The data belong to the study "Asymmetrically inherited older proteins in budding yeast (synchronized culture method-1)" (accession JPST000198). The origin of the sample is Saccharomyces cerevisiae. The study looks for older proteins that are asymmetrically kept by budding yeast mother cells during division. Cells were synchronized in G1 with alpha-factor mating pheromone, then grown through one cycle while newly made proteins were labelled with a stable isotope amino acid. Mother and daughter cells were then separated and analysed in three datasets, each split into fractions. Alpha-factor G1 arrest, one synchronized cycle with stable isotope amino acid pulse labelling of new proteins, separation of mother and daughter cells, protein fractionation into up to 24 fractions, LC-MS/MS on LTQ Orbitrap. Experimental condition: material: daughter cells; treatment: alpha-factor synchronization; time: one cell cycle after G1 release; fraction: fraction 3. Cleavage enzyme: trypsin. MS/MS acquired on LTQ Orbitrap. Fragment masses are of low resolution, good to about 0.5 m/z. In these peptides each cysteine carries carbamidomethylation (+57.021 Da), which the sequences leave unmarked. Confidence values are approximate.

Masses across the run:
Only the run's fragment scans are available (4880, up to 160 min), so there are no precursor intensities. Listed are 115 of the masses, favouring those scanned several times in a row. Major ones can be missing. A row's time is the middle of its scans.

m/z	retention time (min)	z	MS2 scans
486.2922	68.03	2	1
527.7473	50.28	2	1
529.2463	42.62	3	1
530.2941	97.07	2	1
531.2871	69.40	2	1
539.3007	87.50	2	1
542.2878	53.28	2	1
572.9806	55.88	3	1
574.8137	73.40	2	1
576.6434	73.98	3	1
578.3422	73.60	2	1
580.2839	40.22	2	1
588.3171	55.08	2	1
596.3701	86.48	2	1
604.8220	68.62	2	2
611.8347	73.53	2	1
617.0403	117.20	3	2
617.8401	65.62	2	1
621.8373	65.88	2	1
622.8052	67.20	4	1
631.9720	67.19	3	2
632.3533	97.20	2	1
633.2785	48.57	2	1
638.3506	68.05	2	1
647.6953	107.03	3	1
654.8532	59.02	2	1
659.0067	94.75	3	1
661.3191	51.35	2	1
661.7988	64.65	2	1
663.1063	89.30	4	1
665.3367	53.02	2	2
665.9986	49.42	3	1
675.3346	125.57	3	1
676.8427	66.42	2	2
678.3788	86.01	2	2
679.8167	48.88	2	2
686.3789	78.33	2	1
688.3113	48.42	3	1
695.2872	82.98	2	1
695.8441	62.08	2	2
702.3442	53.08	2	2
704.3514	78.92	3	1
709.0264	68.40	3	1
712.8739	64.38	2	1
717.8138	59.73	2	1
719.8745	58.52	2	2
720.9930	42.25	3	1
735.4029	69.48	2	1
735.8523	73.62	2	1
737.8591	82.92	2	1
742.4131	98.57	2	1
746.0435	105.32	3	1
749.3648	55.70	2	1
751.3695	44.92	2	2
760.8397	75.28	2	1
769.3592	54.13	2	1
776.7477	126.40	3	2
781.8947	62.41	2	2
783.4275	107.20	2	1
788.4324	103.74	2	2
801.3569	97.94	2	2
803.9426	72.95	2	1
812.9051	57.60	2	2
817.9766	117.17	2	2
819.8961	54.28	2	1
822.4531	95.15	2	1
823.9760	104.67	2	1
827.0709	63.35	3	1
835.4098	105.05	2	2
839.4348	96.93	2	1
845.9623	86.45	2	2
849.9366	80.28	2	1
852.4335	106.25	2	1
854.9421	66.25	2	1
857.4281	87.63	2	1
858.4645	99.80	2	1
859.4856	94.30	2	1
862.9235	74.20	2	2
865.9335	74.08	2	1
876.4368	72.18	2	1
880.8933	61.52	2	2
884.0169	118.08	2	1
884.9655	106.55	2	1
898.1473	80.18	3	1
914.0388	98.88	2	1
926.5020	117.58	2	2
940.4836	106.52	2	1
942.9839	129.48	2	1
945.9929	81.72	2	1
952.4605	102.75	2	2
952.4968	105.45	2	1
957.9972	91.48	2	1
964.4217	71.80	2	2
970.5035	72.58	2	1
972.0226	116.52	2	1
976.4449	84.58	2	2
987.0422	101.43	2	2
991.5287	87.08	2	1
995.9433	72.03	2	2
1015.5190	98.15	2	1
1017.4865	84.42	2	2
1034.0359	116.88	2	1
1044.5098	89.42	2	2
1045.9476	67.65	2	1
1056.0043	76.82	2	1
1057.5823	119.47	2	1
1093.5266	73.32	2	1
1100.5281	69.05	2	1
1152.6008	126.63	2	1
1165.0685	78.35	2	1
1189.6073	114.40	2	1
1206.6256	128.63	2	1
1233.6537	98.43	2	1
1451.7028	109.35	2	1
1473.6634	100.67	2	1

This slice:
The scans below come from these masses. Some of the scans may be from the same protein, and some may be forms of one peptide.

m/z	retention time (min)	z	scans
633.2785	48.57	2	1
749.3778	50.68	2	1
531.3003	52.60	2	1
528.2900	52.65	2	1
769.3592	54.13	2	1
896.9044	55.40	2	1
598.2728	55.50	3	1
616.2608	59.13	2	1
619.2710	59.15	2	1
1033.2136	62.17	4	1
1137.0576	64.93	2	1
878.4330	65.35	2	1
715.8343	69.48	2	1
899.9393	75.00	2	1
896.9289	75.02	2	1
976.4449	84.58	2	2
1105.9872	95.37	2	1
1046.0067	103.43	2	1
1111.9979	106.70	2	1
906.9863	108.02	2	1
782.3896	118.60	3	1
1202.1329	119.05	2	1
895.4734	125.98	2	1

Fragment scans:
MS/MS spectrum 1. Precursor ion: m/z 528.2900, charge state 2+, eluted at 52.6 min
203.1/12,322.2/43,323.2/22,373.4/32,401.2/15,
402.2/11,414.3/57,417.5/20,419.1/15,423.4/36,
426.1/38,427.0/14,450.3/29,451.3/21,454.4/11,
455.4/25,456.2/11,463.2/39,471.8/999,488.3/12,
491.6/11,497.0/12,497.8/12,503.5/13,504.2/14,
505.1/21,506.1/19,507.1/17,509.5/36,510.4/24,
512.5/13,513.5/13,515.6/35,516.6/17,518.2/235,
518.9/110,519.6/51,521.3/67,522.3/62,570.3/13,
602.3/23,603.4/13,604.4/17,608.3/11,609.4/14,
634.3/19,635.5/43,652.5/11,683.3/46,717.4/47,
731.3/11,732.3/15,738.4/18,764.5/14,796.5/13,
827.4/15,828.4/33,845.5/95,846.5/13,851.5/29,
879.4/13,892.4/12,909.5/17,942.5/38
Peaks accounted for:
471.8	y8(2+)
518.9	parent-18(2+)
845.5	y7
717.4	y6
683.3	b6
322.2	b3-17
942.5	y8
423.4	y7(2+)
828.4	y7-17
373.4	y3
602.3	y5
846.5	y7 13C
Call: IPQDNDLIK - 0.99
From: Exportin-1 (CRM1, P30822)

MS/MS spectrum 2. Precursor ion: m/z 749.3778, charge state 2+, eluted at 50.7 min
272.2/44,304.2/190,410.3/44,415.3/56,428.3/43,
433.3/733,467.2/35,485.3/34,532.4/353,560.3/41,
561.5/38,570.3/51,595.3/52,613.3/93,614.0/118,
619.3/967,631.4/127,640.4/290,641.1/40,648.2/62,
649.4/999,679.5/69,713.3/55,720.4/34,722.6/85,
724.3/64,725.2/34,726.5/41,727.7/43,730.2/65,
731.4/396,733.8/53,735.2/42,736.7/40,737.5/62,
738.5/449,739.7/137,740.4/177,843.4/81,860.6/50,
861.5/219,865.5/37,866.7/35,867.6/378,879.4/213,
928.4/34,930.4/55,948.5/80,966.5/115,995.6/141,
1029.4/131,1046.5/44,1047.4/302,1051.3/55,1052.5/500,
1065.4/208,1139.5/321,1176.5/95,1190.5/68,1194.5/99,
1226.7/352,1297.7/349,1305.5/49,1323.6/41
Peaks accounted for: -
Call: no confident match

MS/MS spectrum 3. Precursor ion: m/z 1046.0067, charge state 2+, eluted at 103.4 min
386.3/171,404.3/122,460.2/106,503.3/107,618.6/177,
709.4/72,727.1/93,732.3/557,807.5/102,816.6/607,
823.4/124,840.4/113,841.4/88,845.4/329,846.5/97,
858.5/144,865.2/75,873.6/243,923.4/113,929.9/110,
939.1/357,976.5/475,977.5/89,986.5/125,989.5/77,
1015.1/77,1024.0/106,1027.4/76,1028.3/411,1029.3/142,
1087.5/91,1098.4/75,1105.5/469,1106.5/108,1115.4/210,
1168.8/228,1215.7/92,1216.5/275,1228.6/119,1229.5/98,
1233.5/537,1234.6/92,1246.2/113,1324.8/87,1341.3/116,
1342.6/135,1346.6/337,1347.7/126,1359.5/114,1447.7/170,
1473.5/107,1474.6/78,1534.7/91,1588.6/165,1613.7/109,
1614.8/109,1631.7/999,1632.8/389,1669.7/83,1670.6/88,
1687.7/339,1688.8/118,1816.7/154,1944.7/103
Peaks accounted for:
1631.7	y14
816.6	y14(2+)
732.3	y6
1233.5	y10
976.5	y8
1105.5	y9
1632.8	y14 13C
939.1	y16(2+)
1687.7	b15
1346.6	y11
845.4	y7
1216.5	y10-17
873.6	y15(2+)
1115.4	b10
386.3	y3-18
1447.7	y12
1588.6	b14
1816.7	b16
858.5	b8
1342.6	b12-17
1347.7	y11 13C
986.5	b9
404.3	y3
1228.6	b11-18
1688.8	b15 13C
1359.5	b12
840.4	b8-18
929.9	y16-18(2+)
1106.5	y9 13C
503.3	y4
1473.5	b13
460.2	b4
1944.7	b17
807.5	y14-18(2+)
846.5	y7 13C
727.1	b7-18
1234.6	y10 13C
1534.7	y13
1087.5	y9-18 or a10
977.5	y8 13C
1670.6	b15-18 13C
1669.7	b15-18
1474.6	b13 13C
989.5	y17(2+)
1098.4	b10-17
Call: ITMNPSTLQEMLNDVEQK - 0.99
From: Kinesin-like protein KAR3 (KAR3, P17119)

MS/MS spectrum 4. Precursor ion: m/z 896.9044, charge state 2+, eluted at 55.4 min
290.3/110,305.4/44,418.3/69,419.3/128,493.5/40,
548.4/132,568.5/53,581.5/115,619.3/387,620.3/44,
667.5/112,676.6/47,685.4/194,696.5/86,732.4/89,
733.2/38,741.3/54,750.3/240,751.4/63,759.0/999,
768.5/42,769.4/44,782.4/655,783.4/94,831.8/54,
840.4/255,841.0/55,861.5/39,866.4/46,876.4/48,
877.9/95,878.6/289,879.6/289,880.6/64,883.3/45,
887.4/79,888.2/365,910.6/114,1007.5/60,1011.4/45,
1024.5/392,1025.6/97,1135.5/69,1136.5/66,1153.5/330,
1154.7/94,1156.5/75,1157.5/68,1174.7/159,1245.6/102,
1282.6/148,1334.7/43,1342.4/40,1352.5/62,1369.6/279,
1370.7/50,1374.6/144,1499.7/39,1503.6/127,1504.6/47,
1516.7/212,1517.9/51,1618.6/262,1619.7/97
Peaks accounted for:
759.0	y12(2+)
782.4	y6
1024.5	y8
619.3	y5
888.2	parent-18(2+)
1153.5	y9
1369.6	y11
1618.6	b13
840.4	y13(2+)
1516.7	y12
685.4	y11(2+)
1174.7	b9
1282.6	y10
1374.6	b11
548.4	y4
419.3	y3
1503.6	b12
910.6	y7
290.3	y2
1245.6	b10
1025.6	y8 13C
1619.7	b13 13C
783.4	y6 13C
1154.7	y9 13C
1156.5	b9-18
1135.5	y9-18
1352.5	y11-17
1007.5	y8-17
741.3	a6
568.5	y9-18(2+)
1517.9	y12 13C
1370.7	y11 13C
1504.6	b12 13C
866.4	b7-17
883.3	b7
1011.4	b8
769.4	b6
620.3	y5 13C
493.5	b4-18
1499.7	y12-17
Call: IYFSEENKYAEEDR - 0.99
From: LSM1-LSM7 complex subunit LSM1 (LSM1, P47017)

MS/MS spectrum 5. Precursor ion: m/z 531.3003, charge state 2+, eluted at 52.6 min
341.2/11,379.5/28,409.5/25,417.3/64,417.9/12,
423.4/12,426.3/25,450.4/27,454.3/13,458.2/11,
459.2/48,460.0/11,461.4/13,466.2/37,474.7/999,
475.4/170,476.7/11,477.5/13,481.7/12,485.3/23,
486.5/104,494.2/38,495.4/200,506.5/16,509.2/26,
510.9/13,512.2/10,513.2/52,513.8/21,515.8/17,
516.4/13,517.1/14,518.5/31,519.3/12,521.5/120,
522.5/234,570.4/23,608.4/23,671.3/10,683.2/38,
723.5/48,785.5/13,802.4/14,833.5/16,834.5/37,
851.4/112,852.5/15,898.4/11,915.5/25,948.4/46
Relative to scan 1, this peptide measures about 6.02 Da heavier. Recurring here: that scan's b6. Moved by the same mass, divided by the ion's charge: that scan's y5 to 608.4, y6 to 723.5, y7 to 851.4, y8 to 948.4, y8(2+) to 474.7.
Peaks accounted for:
474.7	y8(2+)
522.5	parent-18(2+)
851.4	y7
723.5	y6
948.4	y8
494.2	y4
683.2	b6
834.5	y7-17
608.4	y5
852.5	y7 13C
Call: IPQDNDLIK[Label:13C(6)] - 0.99
From: Exportin-1 (CRM1, P30822)

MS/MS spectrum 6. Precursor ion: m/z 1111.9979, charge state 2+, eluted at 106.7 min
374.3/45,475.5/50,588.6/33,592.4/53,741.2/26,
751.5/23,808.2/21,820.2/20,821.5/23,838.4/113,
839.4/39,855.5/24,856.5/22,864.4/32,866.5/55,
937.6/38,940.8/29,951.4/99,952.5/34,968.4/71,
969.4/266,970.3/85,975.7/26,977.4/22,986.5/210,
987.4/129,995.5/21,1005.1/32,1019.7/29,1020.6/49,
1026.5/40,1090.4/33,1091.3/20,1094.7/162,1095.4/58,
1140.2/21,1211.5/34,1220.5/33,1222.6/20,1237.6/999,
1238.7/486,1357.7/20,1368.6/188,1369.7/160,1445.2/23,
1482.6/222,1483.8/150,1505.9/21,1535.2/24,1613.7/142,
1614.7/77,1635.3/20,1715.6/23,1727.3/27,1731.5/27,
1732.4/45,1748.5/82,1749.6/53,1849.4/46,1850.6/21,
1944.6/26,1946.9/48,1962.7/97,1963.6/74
Peaks accounted for:
1237.6	y10
1238.7	y10 13C
969.4	b8-17
1482.6	y12
986.5	b8
1368.6	y11
1369.7	y11 13C
1483.8	y12 13C
1613.7	y13
987.4	b8 13C
838.4	b7-17
1962.7	b16
970.3	b8-17 13C
1748.5	b14
1614.7	y13 13C
1963.6	b16 13C
968.4	b8-18
866.5	y7
592.4	b5-18
1749.6	b14 13C
475.5	y4
374.3	y3
1026.5	y8
839.4	b7-17 13C
937.6	y15(2+)
1220.5	y10-17
741.2	b6
855.5	b7
751.5	y6
1357.7	b11
Call: SFDFLMNMPNCDYLTLNK - 0.99
From: 26S proteasome regulatory subunit RPN2 (RPN2, P32565)

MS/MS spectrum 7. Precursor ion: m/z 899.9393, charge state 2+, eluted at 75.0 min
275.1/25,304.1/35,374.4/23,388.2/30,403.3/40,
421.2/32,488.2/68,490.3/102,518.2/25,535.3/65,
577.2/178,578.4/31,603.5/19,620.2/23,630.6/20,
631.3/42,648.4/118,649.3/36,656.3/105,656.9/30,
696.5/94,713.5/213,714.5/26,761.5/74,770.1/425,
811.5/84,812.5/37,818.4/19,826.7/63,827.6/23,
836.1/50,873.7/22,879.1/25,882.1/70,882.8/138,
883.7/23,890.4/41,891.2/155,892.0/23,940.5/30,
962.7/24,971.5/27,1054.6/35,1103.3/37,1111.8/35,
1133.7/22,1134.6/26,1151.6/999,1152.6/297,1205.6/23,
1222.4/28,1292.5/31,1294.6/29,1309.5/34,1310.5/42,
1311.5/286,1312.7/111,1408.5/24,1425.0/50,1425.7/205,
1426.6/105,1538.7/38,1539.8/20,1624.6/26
Peaks accounted for:
1151.6	y10
770.1	y13(2+)
1152.6	y10 13C
1311.5	y11
713.5	y12(2+)
1425.7	y12
891.2	parent-18(2+)
648.4	b5
1312.7	y11 13C
656.3	y11(2+)
1426.6	y12 13C
696.5	y6
811.5	y7
488.2	b4
631.3	b5-17
1538.7	y13
812.5	y7 13C
649.3	b5 13C
1054.6	y9
940.5	y8
1294.6	y11-17
971.5	b8-17
1134.6	y10-17
374.4	b3
1133.7	y10-18
1539.8	y13 13C
Call: FIINCPNEDLSSVER[Label:13C(6)] - 0.99
From: m7GpppN-mRNA hydrolase (DCP2, P53550)

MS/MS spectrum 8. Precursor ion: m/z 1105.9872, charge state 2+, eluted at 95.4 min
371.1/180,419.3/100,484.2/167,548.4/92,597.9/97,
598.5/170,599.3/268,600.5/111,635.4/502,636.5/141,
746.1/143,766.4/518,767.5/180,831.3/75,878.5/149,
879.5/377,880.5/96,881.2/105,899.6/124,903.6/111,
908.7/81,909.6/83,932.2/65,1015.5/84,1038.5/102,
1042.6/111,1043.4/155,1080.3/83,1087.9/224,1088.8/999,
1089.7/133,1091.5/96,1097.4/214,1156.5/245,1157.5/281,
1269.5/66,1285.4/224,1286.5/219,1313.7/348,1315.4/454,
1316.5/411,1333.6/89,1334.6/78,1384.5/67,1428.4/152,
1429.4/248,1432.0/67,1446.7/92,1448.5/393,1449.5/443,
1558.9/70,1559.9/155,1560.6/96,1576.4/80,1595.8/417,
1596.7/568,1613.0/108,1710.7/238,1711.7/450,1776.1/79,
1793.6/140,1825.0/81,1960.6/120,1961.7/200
Peaks accounted for:
766.4	y7
635.4	y6
1449.5	y12 13C
1595.8	y13
1448.5	y12
879.5	y8
599.3	b5-17
1156.5	y10
1710.7	y14
1285.4	y11
1286.5	y11 13C
767.5	y7 13C
371.1	b3-17
484.2	b4-17
636.5	y6 13C
1042.6	y9
903.6	y15-18(2+)
600.5	b5-17 13C
1038.5	b8-17
419.3	y4
880.5	y8 13C
548.4	y5
909.6	b7-17
1558.9	b12-18
Call: QQMIDFYENYIMSENASK - 0.99
From: A-factor-processing enzyme (STE23, Q06010)

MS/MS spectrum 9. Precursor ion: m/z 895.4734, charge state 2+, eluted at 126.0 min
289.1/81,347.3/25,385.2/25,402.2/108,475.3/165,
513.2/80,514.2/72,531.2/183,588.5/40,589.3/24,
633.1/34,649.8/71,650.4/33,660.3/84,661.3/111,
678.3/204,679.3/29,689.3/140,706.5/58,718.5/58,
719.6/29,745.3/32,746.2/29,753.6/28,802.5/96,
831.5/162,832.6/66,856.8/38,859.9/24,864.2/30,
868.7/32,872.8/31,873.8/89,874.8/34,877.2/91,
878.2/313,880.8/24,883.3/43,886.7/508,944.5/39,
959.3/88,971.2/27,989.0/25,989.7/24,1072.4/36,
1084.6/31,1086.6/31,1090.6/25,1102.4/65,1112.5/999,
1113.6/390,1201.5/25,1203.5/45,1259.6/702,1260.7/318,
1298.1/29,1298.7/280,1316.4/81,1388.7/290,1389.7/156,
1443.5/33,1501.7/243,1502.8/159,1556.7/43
Peaks accounted for:
1112.5	y10
1259.6	y11
886.7	parent-18(2+)
1113.6	y10 13C
1260.7	y11 13C
1388.7	y12
1501.7	y13
678.3	b5
531.2	b4
831.5	y7
1502.8	y13 13C
1389.7	y12 13C
661.3	b5-17
402.2	b3
959.3	b8
660.3	b5-18
289.1	b2
513.2	b4-18
832.6	y7 13C
1556.7	b13
944.5	y8
1072.4	b9
679.3	b5 13C
347.3	y3
1201.5	b10
385.2	b3-17
589.3	y5
Call: CQLEFPAILEELLSK - 0.99
From: tRNA (32-2'-O)-methyltransferase regulator TRM732 (TRM732, Q03496)

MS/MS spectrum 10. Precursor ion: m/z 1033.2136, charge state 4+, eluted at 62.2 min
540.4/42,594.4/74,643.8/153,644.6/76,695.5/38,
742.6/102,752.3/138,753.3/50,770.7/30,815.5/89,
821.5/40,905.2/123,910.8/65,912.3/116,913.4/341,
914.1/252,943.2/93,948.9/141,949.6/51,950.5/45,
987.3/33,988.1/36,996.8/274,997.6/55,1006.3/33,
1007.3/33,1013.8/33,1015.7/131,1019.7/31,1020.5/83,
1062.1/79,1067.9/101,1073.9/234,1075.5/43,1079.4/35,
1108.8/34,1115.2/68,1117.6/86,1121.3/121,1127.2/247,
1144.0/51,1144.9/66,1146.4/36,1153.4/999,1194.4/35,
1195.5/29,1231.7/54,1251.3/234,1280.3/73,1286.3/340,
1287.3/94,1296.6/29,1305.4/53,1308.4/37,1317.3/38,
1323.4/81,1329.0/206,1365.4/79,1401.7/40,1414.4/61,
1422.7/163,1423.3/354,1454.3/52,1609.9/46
Peaks accounted for:
1153.4	b24(2+)
913.4	y16(2+)
1286.3	y11
1251.3	b26(2+)
1422.7	b29(2+) or b14-17
643.8	y11(2+)
948.9	y17(2+) or b29(3+)
752.3	y7
912.3	y8
1287.3	y11 13C
815.5	y14(2+)
1117.6	b23(2+)
753.3	y7 13C
1609.9	b32(2+)
1075.5	y9
1401.7	y12
1079.4	b11-17
Call: LNSEGRPVGDATELHVGGNGDGTAPVNNDPNYCGPCYGAK - 0.90
From: ER-derived vesicles protein ERV46 (ERV46, P39727)

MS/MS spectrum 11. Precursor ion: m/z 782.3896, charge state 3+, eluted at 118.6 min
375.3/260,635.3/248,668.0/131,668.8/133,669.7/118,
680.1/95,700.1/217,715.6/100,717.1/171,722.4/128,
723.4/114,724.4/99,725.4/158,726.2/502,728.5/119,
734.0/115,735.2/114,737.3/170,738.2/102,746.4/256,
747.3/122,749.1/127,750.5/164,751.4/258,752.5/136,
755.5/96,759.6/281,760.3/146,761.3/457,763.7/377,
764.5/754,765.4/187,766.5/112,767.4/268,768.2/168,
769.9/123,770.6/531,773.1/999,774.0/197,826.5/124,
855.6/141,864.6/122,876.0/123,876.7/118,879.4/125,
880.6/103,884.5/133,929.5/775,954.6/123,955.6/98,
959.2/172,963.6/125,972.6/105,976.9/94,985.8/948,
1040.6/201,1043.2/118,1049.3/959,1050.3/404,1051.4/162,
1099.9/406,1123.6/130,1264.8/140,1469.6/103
Peaks accounted for:
985.8	b19(2+)
929.5	b18(2+)
1099.9	y21(2+)
763.7	y6
375.3	y3
635.3	y5 or b13(2+)
668.8	y12(2+)
879.4	b9
1043.2	y20(2+)
734.0	y13(2+)
1469.6	b15
Call: FLGNSSAAMMDGSTVLQFLDIK - 0.90
From: Oxysterol-binding protein homolog 6 (OSH6, Q02201)

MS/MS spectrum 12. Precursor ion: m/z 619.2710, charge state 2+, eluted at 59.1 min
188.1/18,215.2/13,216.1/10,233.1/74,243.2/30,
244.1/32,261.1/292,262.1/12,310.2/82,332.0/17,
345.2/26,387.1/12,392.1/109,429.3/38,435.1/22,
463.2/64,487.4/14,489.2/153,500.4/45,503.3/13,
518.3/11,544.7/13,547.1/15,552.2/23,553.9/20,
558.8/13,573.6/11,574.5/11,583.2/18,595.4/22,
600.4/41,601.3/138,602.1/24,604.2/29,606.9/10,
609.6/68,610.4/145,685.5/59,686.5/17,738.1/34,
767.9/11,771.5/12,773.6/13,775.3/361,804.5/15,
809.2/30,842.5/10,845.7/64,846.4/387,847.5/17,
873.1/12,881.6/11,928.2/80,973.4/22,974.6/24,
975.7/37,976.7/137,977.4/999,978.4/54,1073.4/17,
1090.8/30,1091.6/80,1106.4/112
Peaks accounted for:
977.4	y8
846.4	y7
775.3	y6
261.1	b2
489.2	y8(2+)
610.4	parent-18(2+)
1106.4	y9
392.1	b3
233.1	a2
463.2	b4
978.4	y8 13C
500.4	y4
429.3	y3
738.1	b6
809.2	b7
243.2	b2-18
435.1	a4
847.5	y7 13C
Call: MEMACDALYK[Label:13C(6)] - 0.99
From: Pyruvate dehydrogenase E1 component subunit alpha, mitochondrial (PDA1, P16387)

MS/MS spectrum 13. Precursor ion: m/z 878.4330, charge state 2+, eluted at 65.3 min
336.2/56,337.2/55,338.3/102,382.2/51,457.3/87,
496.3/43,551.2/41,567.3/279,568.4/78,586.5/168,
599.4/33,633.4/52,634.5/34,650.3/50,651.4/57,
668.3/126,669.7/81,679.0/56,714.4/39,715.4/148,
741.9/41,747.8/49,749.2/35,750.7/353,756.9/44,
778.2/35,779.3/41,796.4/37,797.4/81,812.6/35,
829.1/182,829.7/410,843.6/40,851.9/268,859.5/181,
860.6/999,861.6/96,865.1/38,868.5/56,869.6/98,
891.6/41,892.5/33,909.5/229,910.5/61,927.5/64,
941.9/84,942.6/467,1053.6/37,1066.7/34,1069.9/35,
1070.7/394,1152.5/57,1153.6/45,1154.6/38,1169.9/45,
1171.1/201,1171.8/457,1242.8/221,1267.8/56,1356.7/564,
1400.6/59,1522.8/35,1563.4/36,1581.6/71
Peaks accounted for:
1356.7	y11
942.6	y7
1171.8	y9
829.7	y6
1070.7	y8
567.3	b6-18
909.5	b9-18
1242.8	y10
586.5	y4
715.4	y5
668.3	b7-18
869.6	parent-18(2+)
457.3	y3
797.4	b8-17
927.5	b9
1152.5	b11-18
679.0	y11(2+)
382.2	b4-18
756.9	y13(2+)
496.3	b5-18
796.4	b8-18
1053.6	y8-17
812.6	y6-17
Call: ENGVNATQINEELYR[Label:13C(6)] - 0.99
From: Myosin-2 (MYO2, P19524)

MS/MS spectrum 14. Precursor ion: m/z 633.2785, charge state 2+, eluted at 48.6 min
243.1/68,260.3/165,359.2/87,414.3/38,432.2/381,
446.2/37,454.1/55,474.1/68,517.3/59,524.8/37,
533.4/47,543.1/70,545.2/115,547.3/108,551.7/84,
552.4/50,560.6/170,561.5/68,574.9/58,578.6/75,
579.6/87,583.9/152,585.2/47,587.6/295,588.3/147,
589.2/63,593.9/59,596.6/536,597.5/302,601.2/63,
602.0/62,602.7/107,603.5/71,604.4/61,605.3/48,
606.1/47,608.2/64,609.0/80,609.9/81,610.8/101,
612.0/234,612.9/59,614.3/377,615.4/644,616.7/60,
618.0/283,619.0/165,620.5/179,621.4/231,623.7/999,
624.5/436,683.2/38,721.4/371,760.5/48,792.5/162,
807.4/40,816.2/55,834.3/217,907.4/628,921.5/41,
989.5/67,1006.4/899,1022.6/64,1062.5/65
Peaks accounted for:
1006.4	y10
907.4	y9
432.2	y4
614.3	b6-18
721.4	y7
834.3	b8
260.3	b2
792.5	y8
583.9	y11(2+)
545.2	b5
547.3	y5
359.2	b3
474.1	b4
989.5	y10-17
1062.5	b10
517.3	a5
414.3	y4-18
446.2	a4
Call: VCVDASSDPMGK - 0.99
From: Nucleolar pre-ribosomal-associated protein 1 (URB1, P34241)

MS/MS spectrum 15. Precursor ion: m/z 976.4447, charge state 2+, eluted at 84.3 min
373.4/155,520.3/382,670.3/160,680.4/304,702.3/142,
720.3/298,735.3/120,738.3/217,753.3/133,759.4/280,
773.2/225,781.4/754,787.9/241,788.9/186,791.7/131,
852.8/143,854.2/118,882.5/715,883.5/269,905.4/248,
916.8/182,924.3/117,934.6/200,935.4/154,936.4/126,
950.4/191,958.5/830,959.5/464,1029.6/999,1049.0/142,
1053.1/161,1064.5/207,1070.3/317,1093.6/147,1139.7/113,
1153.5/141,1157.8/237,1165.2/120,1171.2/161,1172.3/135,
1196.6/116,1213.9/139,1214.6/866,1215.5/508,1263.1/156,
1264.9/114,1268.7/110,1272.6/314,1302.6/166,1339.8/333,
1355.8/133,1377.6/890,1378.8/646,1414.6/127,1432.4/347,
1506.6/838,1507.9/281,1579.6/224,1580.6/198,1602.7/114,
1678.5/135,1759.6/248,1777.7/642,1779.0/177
Peaks accounted for:
1029.6	y8
1377.6	y11
1214.6	y10
1506.6	y12
781.4	y6
882.5	y7
1378.8	y11 13C
1777.7	b16
1215.5	y10 13C
520.3	y4
1432.4	b13
1070.3	b10
1272.6	b12
680.4	y5
720.3	b7-18
883.5	y7 13C
1759.6	b16-18
905.4	b9-18
1157.8	y9
1579.6	b14
738.3	b7
1580.6	b14 13C
373.4	y3
1153.5	b11-18
1678.5	b15
1414.6	b13-18
1196.6	y10-18
Call: TDASAEYGQFTTCFVVR - 0.99
From: Protein PBDC1 homolog (YPL225W, Q08971)

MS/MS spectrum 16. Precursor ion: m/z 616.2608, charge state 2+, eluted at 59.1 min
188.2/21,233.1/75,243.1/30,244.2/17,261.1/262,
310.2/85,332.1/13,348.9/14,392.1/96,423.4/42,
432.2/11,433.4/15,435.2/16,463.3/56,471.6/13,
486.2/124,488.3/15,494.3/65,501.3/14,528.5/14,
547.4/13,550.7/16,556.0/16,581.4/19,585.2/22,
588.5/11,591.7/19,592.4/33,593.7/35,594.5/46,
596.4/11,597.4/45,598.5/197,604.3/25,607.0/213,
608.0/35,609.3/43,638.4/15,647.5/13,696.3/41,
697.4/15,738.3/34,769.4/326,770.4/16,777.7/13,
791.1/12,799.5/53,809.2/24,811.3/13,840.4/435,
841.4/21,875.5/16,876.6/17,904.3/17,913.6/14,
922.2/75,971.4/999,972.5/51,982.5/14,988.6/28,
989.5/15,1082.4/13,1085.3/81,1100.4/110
Compared with scan 12, the neutral mass is about 6.02 Da lighter. The peaks in common include scan 12's b2, b3, b4, b6 and b7. Shifted by that mass: scan 12's y3 to 423.4, y4 to 494.3, y6 to 769.4, y7 to 840.4, y8 to 971.4.
Peaks accounted for:
971.4	y8
840.4	y7
769.4	y6
261.1	b2
607.0	parent-18(2+)
486.2	y8(2+)
1100.4	y9
392.1	b3
310.2	y2
1085.3	b9
233.1	a2
494.3	y4
463.3	b4
972.5	y8 13C
609.3	y5
423.4	y3
738.3	b6
592.4	y5-17
243.1	b2-18
809.2	b7
841.4	y7 13C
770.4	y6 13C
Call: MEMACDALYK - 0.99
From: Pyruvate dehydrogenase E1 component subunit alpha, mitochondrial (PDA1, P16387)

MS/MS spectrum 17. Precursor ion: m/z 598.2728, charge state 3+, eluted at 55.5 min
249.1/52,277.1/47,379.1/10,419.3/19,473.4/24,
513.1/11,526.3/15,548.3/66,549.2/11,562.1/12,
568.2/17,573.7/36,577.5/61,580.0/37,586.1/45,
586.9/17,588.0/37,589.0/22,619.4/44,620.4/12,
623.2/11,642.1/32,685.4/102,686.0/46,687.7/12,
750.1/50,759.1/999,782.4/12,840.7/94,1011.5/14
Same neutral mass as scan 4, in a different charge state and at about the same time. Recurring here: scan 4's b8, y4, y5, y11(2+), y12(2+) and y13(2+).
Peaks accounted for:
759.1	y12(2+)
685.4	y11(2+)
840.7	y13(2+)
548.3	y4
577.5	y9(2+)
249.1	a2
750.1	y12-18(2+)
277.1	b2
619.4	y5
588.0	b9(2+)
642.1	y10(2+)
1011.5	b8
620.4	y5 13C
549.2	y4 13C
Call: IYFSEENKYAEEDR - 0.99
From: LSM1-LSM7 complex subunit LSM1 (LSM1, P47017)

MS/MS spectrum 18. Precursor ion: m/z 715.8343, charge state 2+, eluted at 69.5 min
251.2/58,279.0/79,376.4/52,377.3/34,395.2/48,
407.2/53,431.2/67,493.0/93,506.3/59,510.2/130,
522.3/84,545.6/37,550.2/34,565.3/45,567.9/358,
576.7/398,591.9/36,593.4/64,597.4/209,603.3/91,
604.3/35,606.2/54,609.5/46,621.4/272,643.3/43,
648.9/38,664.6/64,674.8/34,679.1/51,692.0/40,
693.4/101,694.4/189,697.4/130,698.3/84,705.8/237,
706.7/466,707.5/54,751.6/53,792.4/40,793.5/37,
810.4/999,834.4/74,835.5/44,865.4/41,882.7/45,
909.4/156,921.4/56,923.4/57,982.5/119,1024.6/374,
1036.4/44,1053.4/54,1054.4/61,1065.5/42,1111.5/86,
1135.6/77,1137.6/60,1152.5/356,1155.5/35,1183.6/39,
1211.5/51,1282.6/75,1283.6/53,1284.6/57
Peaks accounted for:
810.4	y7
706.7	parent-18(2+)
576.7	y10(2+)
1024.6	y9
567.9	y10-18(2+)
1152.5	y10
621.4	b5
597.4	y5
694.4	y6-17
909.4	y8
510.2	y4
693.4	y6-18
603.3	b5-18
522.3	b4
279.0	b2
1135.6	y10-17
834.4	b7
1137.6	b10
251.2	a2
1284.6	b11
921.4	b8
407.2	b3
395.2	y3
1036.4	b9
835.5	b7 13C
792.4	y7-18
Call: FMQDVVNSDTFK - 0.99
From: Translation machinery-associated protein 16 (TMA16, Q08687)

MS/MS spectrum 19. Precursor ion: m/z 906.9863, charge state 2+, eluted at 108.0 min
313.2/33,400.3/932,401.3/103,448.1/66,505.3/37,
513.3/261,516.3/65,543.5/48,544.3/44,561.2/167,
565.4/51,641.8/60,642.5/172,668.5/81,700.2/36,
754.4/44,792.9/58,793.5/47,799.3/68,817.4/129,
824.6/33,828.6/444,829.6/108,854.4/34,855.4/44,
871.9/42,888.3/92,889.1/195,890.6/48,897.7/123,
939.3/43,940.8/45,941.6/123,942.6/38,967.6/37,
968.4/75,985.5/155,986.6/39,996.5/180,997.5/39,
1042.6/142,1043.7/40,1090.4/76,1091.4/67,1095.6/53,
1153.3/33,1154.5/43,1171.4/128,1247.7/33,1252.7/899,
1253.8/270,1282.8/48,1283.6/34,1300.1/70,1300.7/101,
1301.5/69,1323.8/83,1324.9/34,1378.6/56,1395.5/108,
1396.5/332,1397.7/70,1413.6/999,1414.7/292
Peaks accounted for:
1413.6	b12
400.3	y3
1252.7	y10
828.6	y6
1414.7	b12 13C
1253.8	y10 13C
513.3	y4
642.5	y5
561.2	b5
985.5	b9
1042.6	y8
941.6	y7
829.6	y6 13C
401.3	y3 13C
1300.7	b11
1323.8	y11
1301.5	b11 13C
1282.8	b11-18
855.4	b8-17
754.4	b7-17
1154.5	b10-17
1043.7	y8 13C
986.6	b9 13C
942.6	y7 13C
967.6	b9-18
854.4	b8-18
1324.9	y11 13C
Call: LDFNAPLTLWEIPQR - 0.99
From: Pre-rRNA-processing protein RIX1 (RIX1, P38883)

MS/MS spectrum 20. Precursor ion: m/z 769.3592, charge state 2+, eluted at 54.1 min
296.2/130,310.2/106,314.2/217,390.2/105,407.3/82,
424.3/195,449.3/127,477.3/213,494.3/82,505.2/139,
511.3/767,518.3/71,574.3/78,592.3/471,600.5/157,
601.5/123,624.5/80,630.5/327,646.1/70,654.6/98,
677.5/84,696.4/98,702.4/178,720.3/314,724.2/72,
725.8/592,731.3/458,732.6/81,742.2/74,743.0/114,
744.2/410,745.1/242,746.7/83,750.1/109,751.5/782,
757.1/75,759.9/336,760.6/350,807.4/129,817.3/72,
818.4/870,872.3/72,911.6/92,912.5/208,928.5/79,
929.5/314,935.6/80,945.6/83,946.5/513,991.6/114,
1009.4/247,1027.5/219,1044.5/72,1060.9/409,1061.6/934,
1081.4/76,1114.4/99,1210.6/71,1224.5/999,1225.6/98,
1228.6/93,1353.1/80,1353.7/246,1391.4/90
Peaks accounted for:
1224.5	y10
1061.6	y9
818.4	y7
725.8	y12(2+)
946.5	y8
592.3	b5
731.3	y6
760.6	parent-18(2+)
630.5	y5
720.3	b6
929.5	y8-17
1353.7	y11
314.2	b3
477.3	b4
702.4	b6-18
296.2	b3-18
807.4	b7
449.3	a4
1225.6	y10 13C
677.5	y11(2+)
928.5	y8-18
574.3	b5-18
1044.5	y9-17
Call: SPEYDQSTLSNYK[Label:13C(6)] - 0.99
From: Leucine aminopeptidase 2 (LAP2, Q10740)

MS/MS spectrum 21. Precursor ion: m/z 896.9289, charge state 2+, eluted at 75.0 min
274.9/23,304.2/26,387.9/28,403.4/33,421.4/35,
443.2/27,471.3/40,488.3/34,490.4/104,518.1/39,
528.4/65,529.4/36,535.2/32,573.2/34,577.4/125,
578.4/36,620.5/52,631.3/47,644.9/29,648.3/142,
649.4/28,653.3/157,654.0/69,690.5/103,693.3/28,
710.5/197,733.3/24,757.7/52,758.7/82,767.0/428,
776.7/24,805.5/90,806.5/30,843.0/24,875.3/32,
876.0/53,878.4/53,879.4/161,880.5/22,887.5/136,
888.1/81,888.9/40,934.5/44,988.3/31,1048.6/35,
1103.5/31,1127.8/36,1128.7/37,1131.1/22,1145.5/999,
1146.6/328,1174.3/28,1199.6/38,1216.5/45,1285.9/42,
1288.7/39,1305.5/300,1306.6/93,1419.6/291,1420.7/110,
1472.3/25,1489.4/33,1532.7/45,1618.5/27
Against scan 7, the neutral mass is about 6.02 Da lighter. The peaks in common include scan 7's b4 and b5. Moved by the same mass: scan 7's y6 to 690.5, y7 to 805.5, y8 to 934.5, y9 to 1048.6, y10 to 1145.5.
Peaks accounted for:
1145.5	y10
767.0	y13(2+)
1146.6	y10 13C
1305.5	y11
1419.6	y12
710.5	y12(2+)
653.3	y11(2+)
648.3	b5
577.4	y5
1420.7	y12 13C
490.4	y4
690.5	y6
1306.6	y11 13C
805.5	y7
888.1	parent-18(2+)
631.3	b5-17
1216.5	b10
1532.7	y13
934.5	y8
471.3	b4-17
1288.7	y11-17
1199.6	b10-17
1128.7	y10-17
578.4	y5 13C
1048.6	y9
488.3	b4
1103.5	b9
988.3	b8
806.5	y7 13C
649.4	b5 13C
304.2	y2
Call: FIINCPNEDLSSVER - 0.99
From: m7GpppN-mRNA hydrolase (DCP2, P53550)

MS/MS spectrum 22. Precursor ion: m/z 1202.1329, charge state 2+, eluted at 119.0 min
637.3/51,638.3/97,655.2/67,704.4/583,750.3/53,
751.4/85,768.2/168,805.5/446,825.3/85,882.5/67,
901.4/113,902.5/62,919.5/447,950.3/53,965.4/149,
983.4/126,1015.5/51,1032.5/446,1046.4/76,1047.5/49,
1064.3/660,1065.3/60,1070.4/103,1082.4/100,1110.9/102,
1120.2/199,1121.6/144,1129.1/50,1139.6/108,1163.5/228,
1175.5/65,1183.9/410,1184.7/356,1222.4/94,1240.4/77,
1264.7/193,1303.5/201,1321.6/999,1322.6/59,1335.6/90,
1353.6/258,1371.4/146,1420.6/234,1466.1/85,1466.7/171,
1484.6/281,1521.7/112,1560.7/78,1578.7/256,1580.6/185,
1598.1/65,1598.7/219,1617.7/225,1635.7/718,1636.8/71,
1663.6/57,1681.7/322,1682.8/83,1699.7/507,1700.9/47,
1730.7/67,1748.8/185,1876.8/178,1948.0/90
Peaks accounted for:
1321.6	y12
1635.7	y16
1064.3	b12-18
704.4	y6
1699.7	b18
919.5	y8
1032.5	y9
805.5	y7
1681.7	b18-18
1484.6	b16
1353.6	b15-18
1578.7	y15
1420.6	y13
1163.5	y10
1617.7	y16-18
1598.7	b17
1303.5	y12-18
1264.7	y11
1748.8	y17
1580.6	b17-18
1876.8	y19
1466.7	b16-18
768.2	b8
965.4	b11-18
1371.4	b15
1121.6	b13-18
983.4	b11
901.4	y8-18 or y18-18(2+)
1521.7	y14
1139.6	b13
1082.4	b12
638.3	b7-17
1222.4	b14-18
1948.0	y20
825.3	b9
751.4	b8-17
1560.7	y15-18
1240.4	b14
1636.8	y16 13C
1730.7	y17-18
882.5	b10
655.2	b7
1322.6	y12 13C
750.3	b8-18
1015.5	y9-17
637.3	b7-18
Call: NDLIAGAIGGTVGTMLNTPFDVVK - 0.99
From: Mitochondrial 2-oxodicarboxylate carrier 2 (ODC2, Q99297)

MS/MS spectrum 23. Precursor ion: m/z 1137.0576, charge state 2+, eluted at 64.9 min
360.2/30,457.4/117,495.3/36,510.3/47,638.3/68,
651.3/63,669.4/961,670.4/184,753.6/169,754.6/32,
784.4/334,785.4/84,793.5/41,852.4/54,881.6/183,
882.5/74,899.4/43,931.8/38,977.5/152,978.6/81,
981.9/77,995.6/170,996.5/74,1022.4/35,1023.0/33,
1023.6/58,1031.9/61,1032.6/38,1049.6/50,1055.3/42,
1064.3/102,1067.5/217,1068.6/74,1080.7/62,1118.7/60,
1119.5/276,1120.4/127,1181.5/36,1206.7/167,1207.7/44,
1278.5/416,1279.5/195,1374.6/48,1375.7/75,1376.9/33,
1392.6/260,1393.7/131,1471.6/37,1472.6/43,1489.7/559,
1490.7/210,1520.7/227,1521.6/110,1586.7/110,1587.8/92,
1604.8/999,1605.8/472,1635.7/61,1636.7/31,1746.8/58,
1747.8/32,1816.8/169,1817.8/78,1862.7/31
Peaks accounted for:
1604.8	b15
669.4	y5
1489.7	b14
1605.8	b15 13C
1278.5	y11
784.4	y6
1392.6	y12
1520.7	y13
1067.5	y9
1490.7	b14 13C
1279.5	y11 13C
670.4	y5 13C
881.6	b8
995.6	b9
753.6	b7
1816.8	b17
1206.7	b11
977.5	b9-18
1393.7	y12 13C
457.4	y3
1521.6	y13 13C
1586.7	b15-18
1064.3	b19(2+)
785.4	y6 13C
1817.8	b17 13C
1375.7	y12-17
1068.6	y9 13C
996.5	b9 13C
638.3	b6
651.3	y5-18
1080.7	y19(2+)
1635.7	y14
1031.9	y18(2+)
1746.8	y15-17
1049.6	y9-18
510.3	b5
1207.7	b11 13C
899.4	y7
1472.6	b14-17
1471.6	b14-18
1181.5	y10
1747.8	y15-17 13C
754.6	b7 13C
1636.7	y14 13C
1862.7	y16
Call: IPTVVQDKNPNPADDPDFYK - 0.99
From: Carboxypeptidase S (CPS1, P27614)

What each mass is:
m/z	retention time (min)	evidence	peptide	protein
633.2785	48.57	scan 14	VCVDASSDPMGK	URB1
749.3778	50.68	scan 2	unlabelled	-
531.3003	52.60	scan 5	IPQDNDLIK[Label:13C(6)]	CRM1
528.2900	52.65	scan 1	IPQDNDLIK	CRM1
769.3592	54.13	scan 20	SPEYDQSTLSNYK[Label:13C(6)]	LAP2
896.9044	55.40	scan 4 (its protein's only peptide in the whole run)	IYFSEENKYAEEDR	LSM1 (rests on one peptide)
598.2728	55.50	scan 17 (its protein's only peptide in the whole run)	IYFSEENKYAEEDR	LSM1 (rests on one peptide)
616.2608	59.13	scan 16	MEMACDALYK	PDA1
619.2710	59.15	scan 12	MEMACDALYK[Label:13C(6)]	PDA1
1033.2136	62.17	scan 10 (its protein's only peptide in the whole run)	LNSEGRPVGDATELHVGGNGDGTAPVNNDPNYCGPCYGAK	ERV46 (rests on one peptide)
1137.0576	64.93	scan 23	IPTVVQDKNPNPADDPDFYK	CPS1
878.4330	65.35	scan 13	ENGVNATQINEELYR[Label:13C(6)]	MYO2
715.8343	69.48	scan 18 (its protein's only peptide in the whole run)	FMQDVVNSDTFK	TMA16 (rests on one peptide)
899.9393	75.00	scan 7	FIINCPNEDLSSVER[Label:13C(6)]	DCP2
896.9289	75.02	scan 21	FIINCPNEDLSSVER	DCP2
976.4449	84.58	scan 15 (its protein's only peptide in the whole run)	TDASAEYGQFTTCFVVR	YPL225W (rests on one peptide)
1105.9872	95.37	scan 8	QQMIDFYENYIMSENASK	STE23
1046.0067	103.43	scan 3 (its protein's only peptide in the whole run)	ITMNPSTLQEMLNDVEQK	KAR3 (rests on one peptide)
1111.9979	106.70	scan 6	SFDFLMNMPNCDYLTLNK	RPN2
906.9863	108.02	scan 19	LDFNAPLTLWEIPQR	RIX1
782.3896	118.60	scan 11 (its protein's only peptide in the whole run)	FLGNSSAAMMDGSTVLQFLDIK	OSH6 (rests on one peptide)
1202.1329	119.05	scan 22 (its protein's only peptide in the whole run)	NDLIAGAIGGTVGTMLNTPFDVVK	ODC2 (rests on one peptide)
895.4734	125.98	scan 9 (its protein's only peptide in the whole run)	CQLEFPAILEELLSK	TRM732 (rests on one peptide)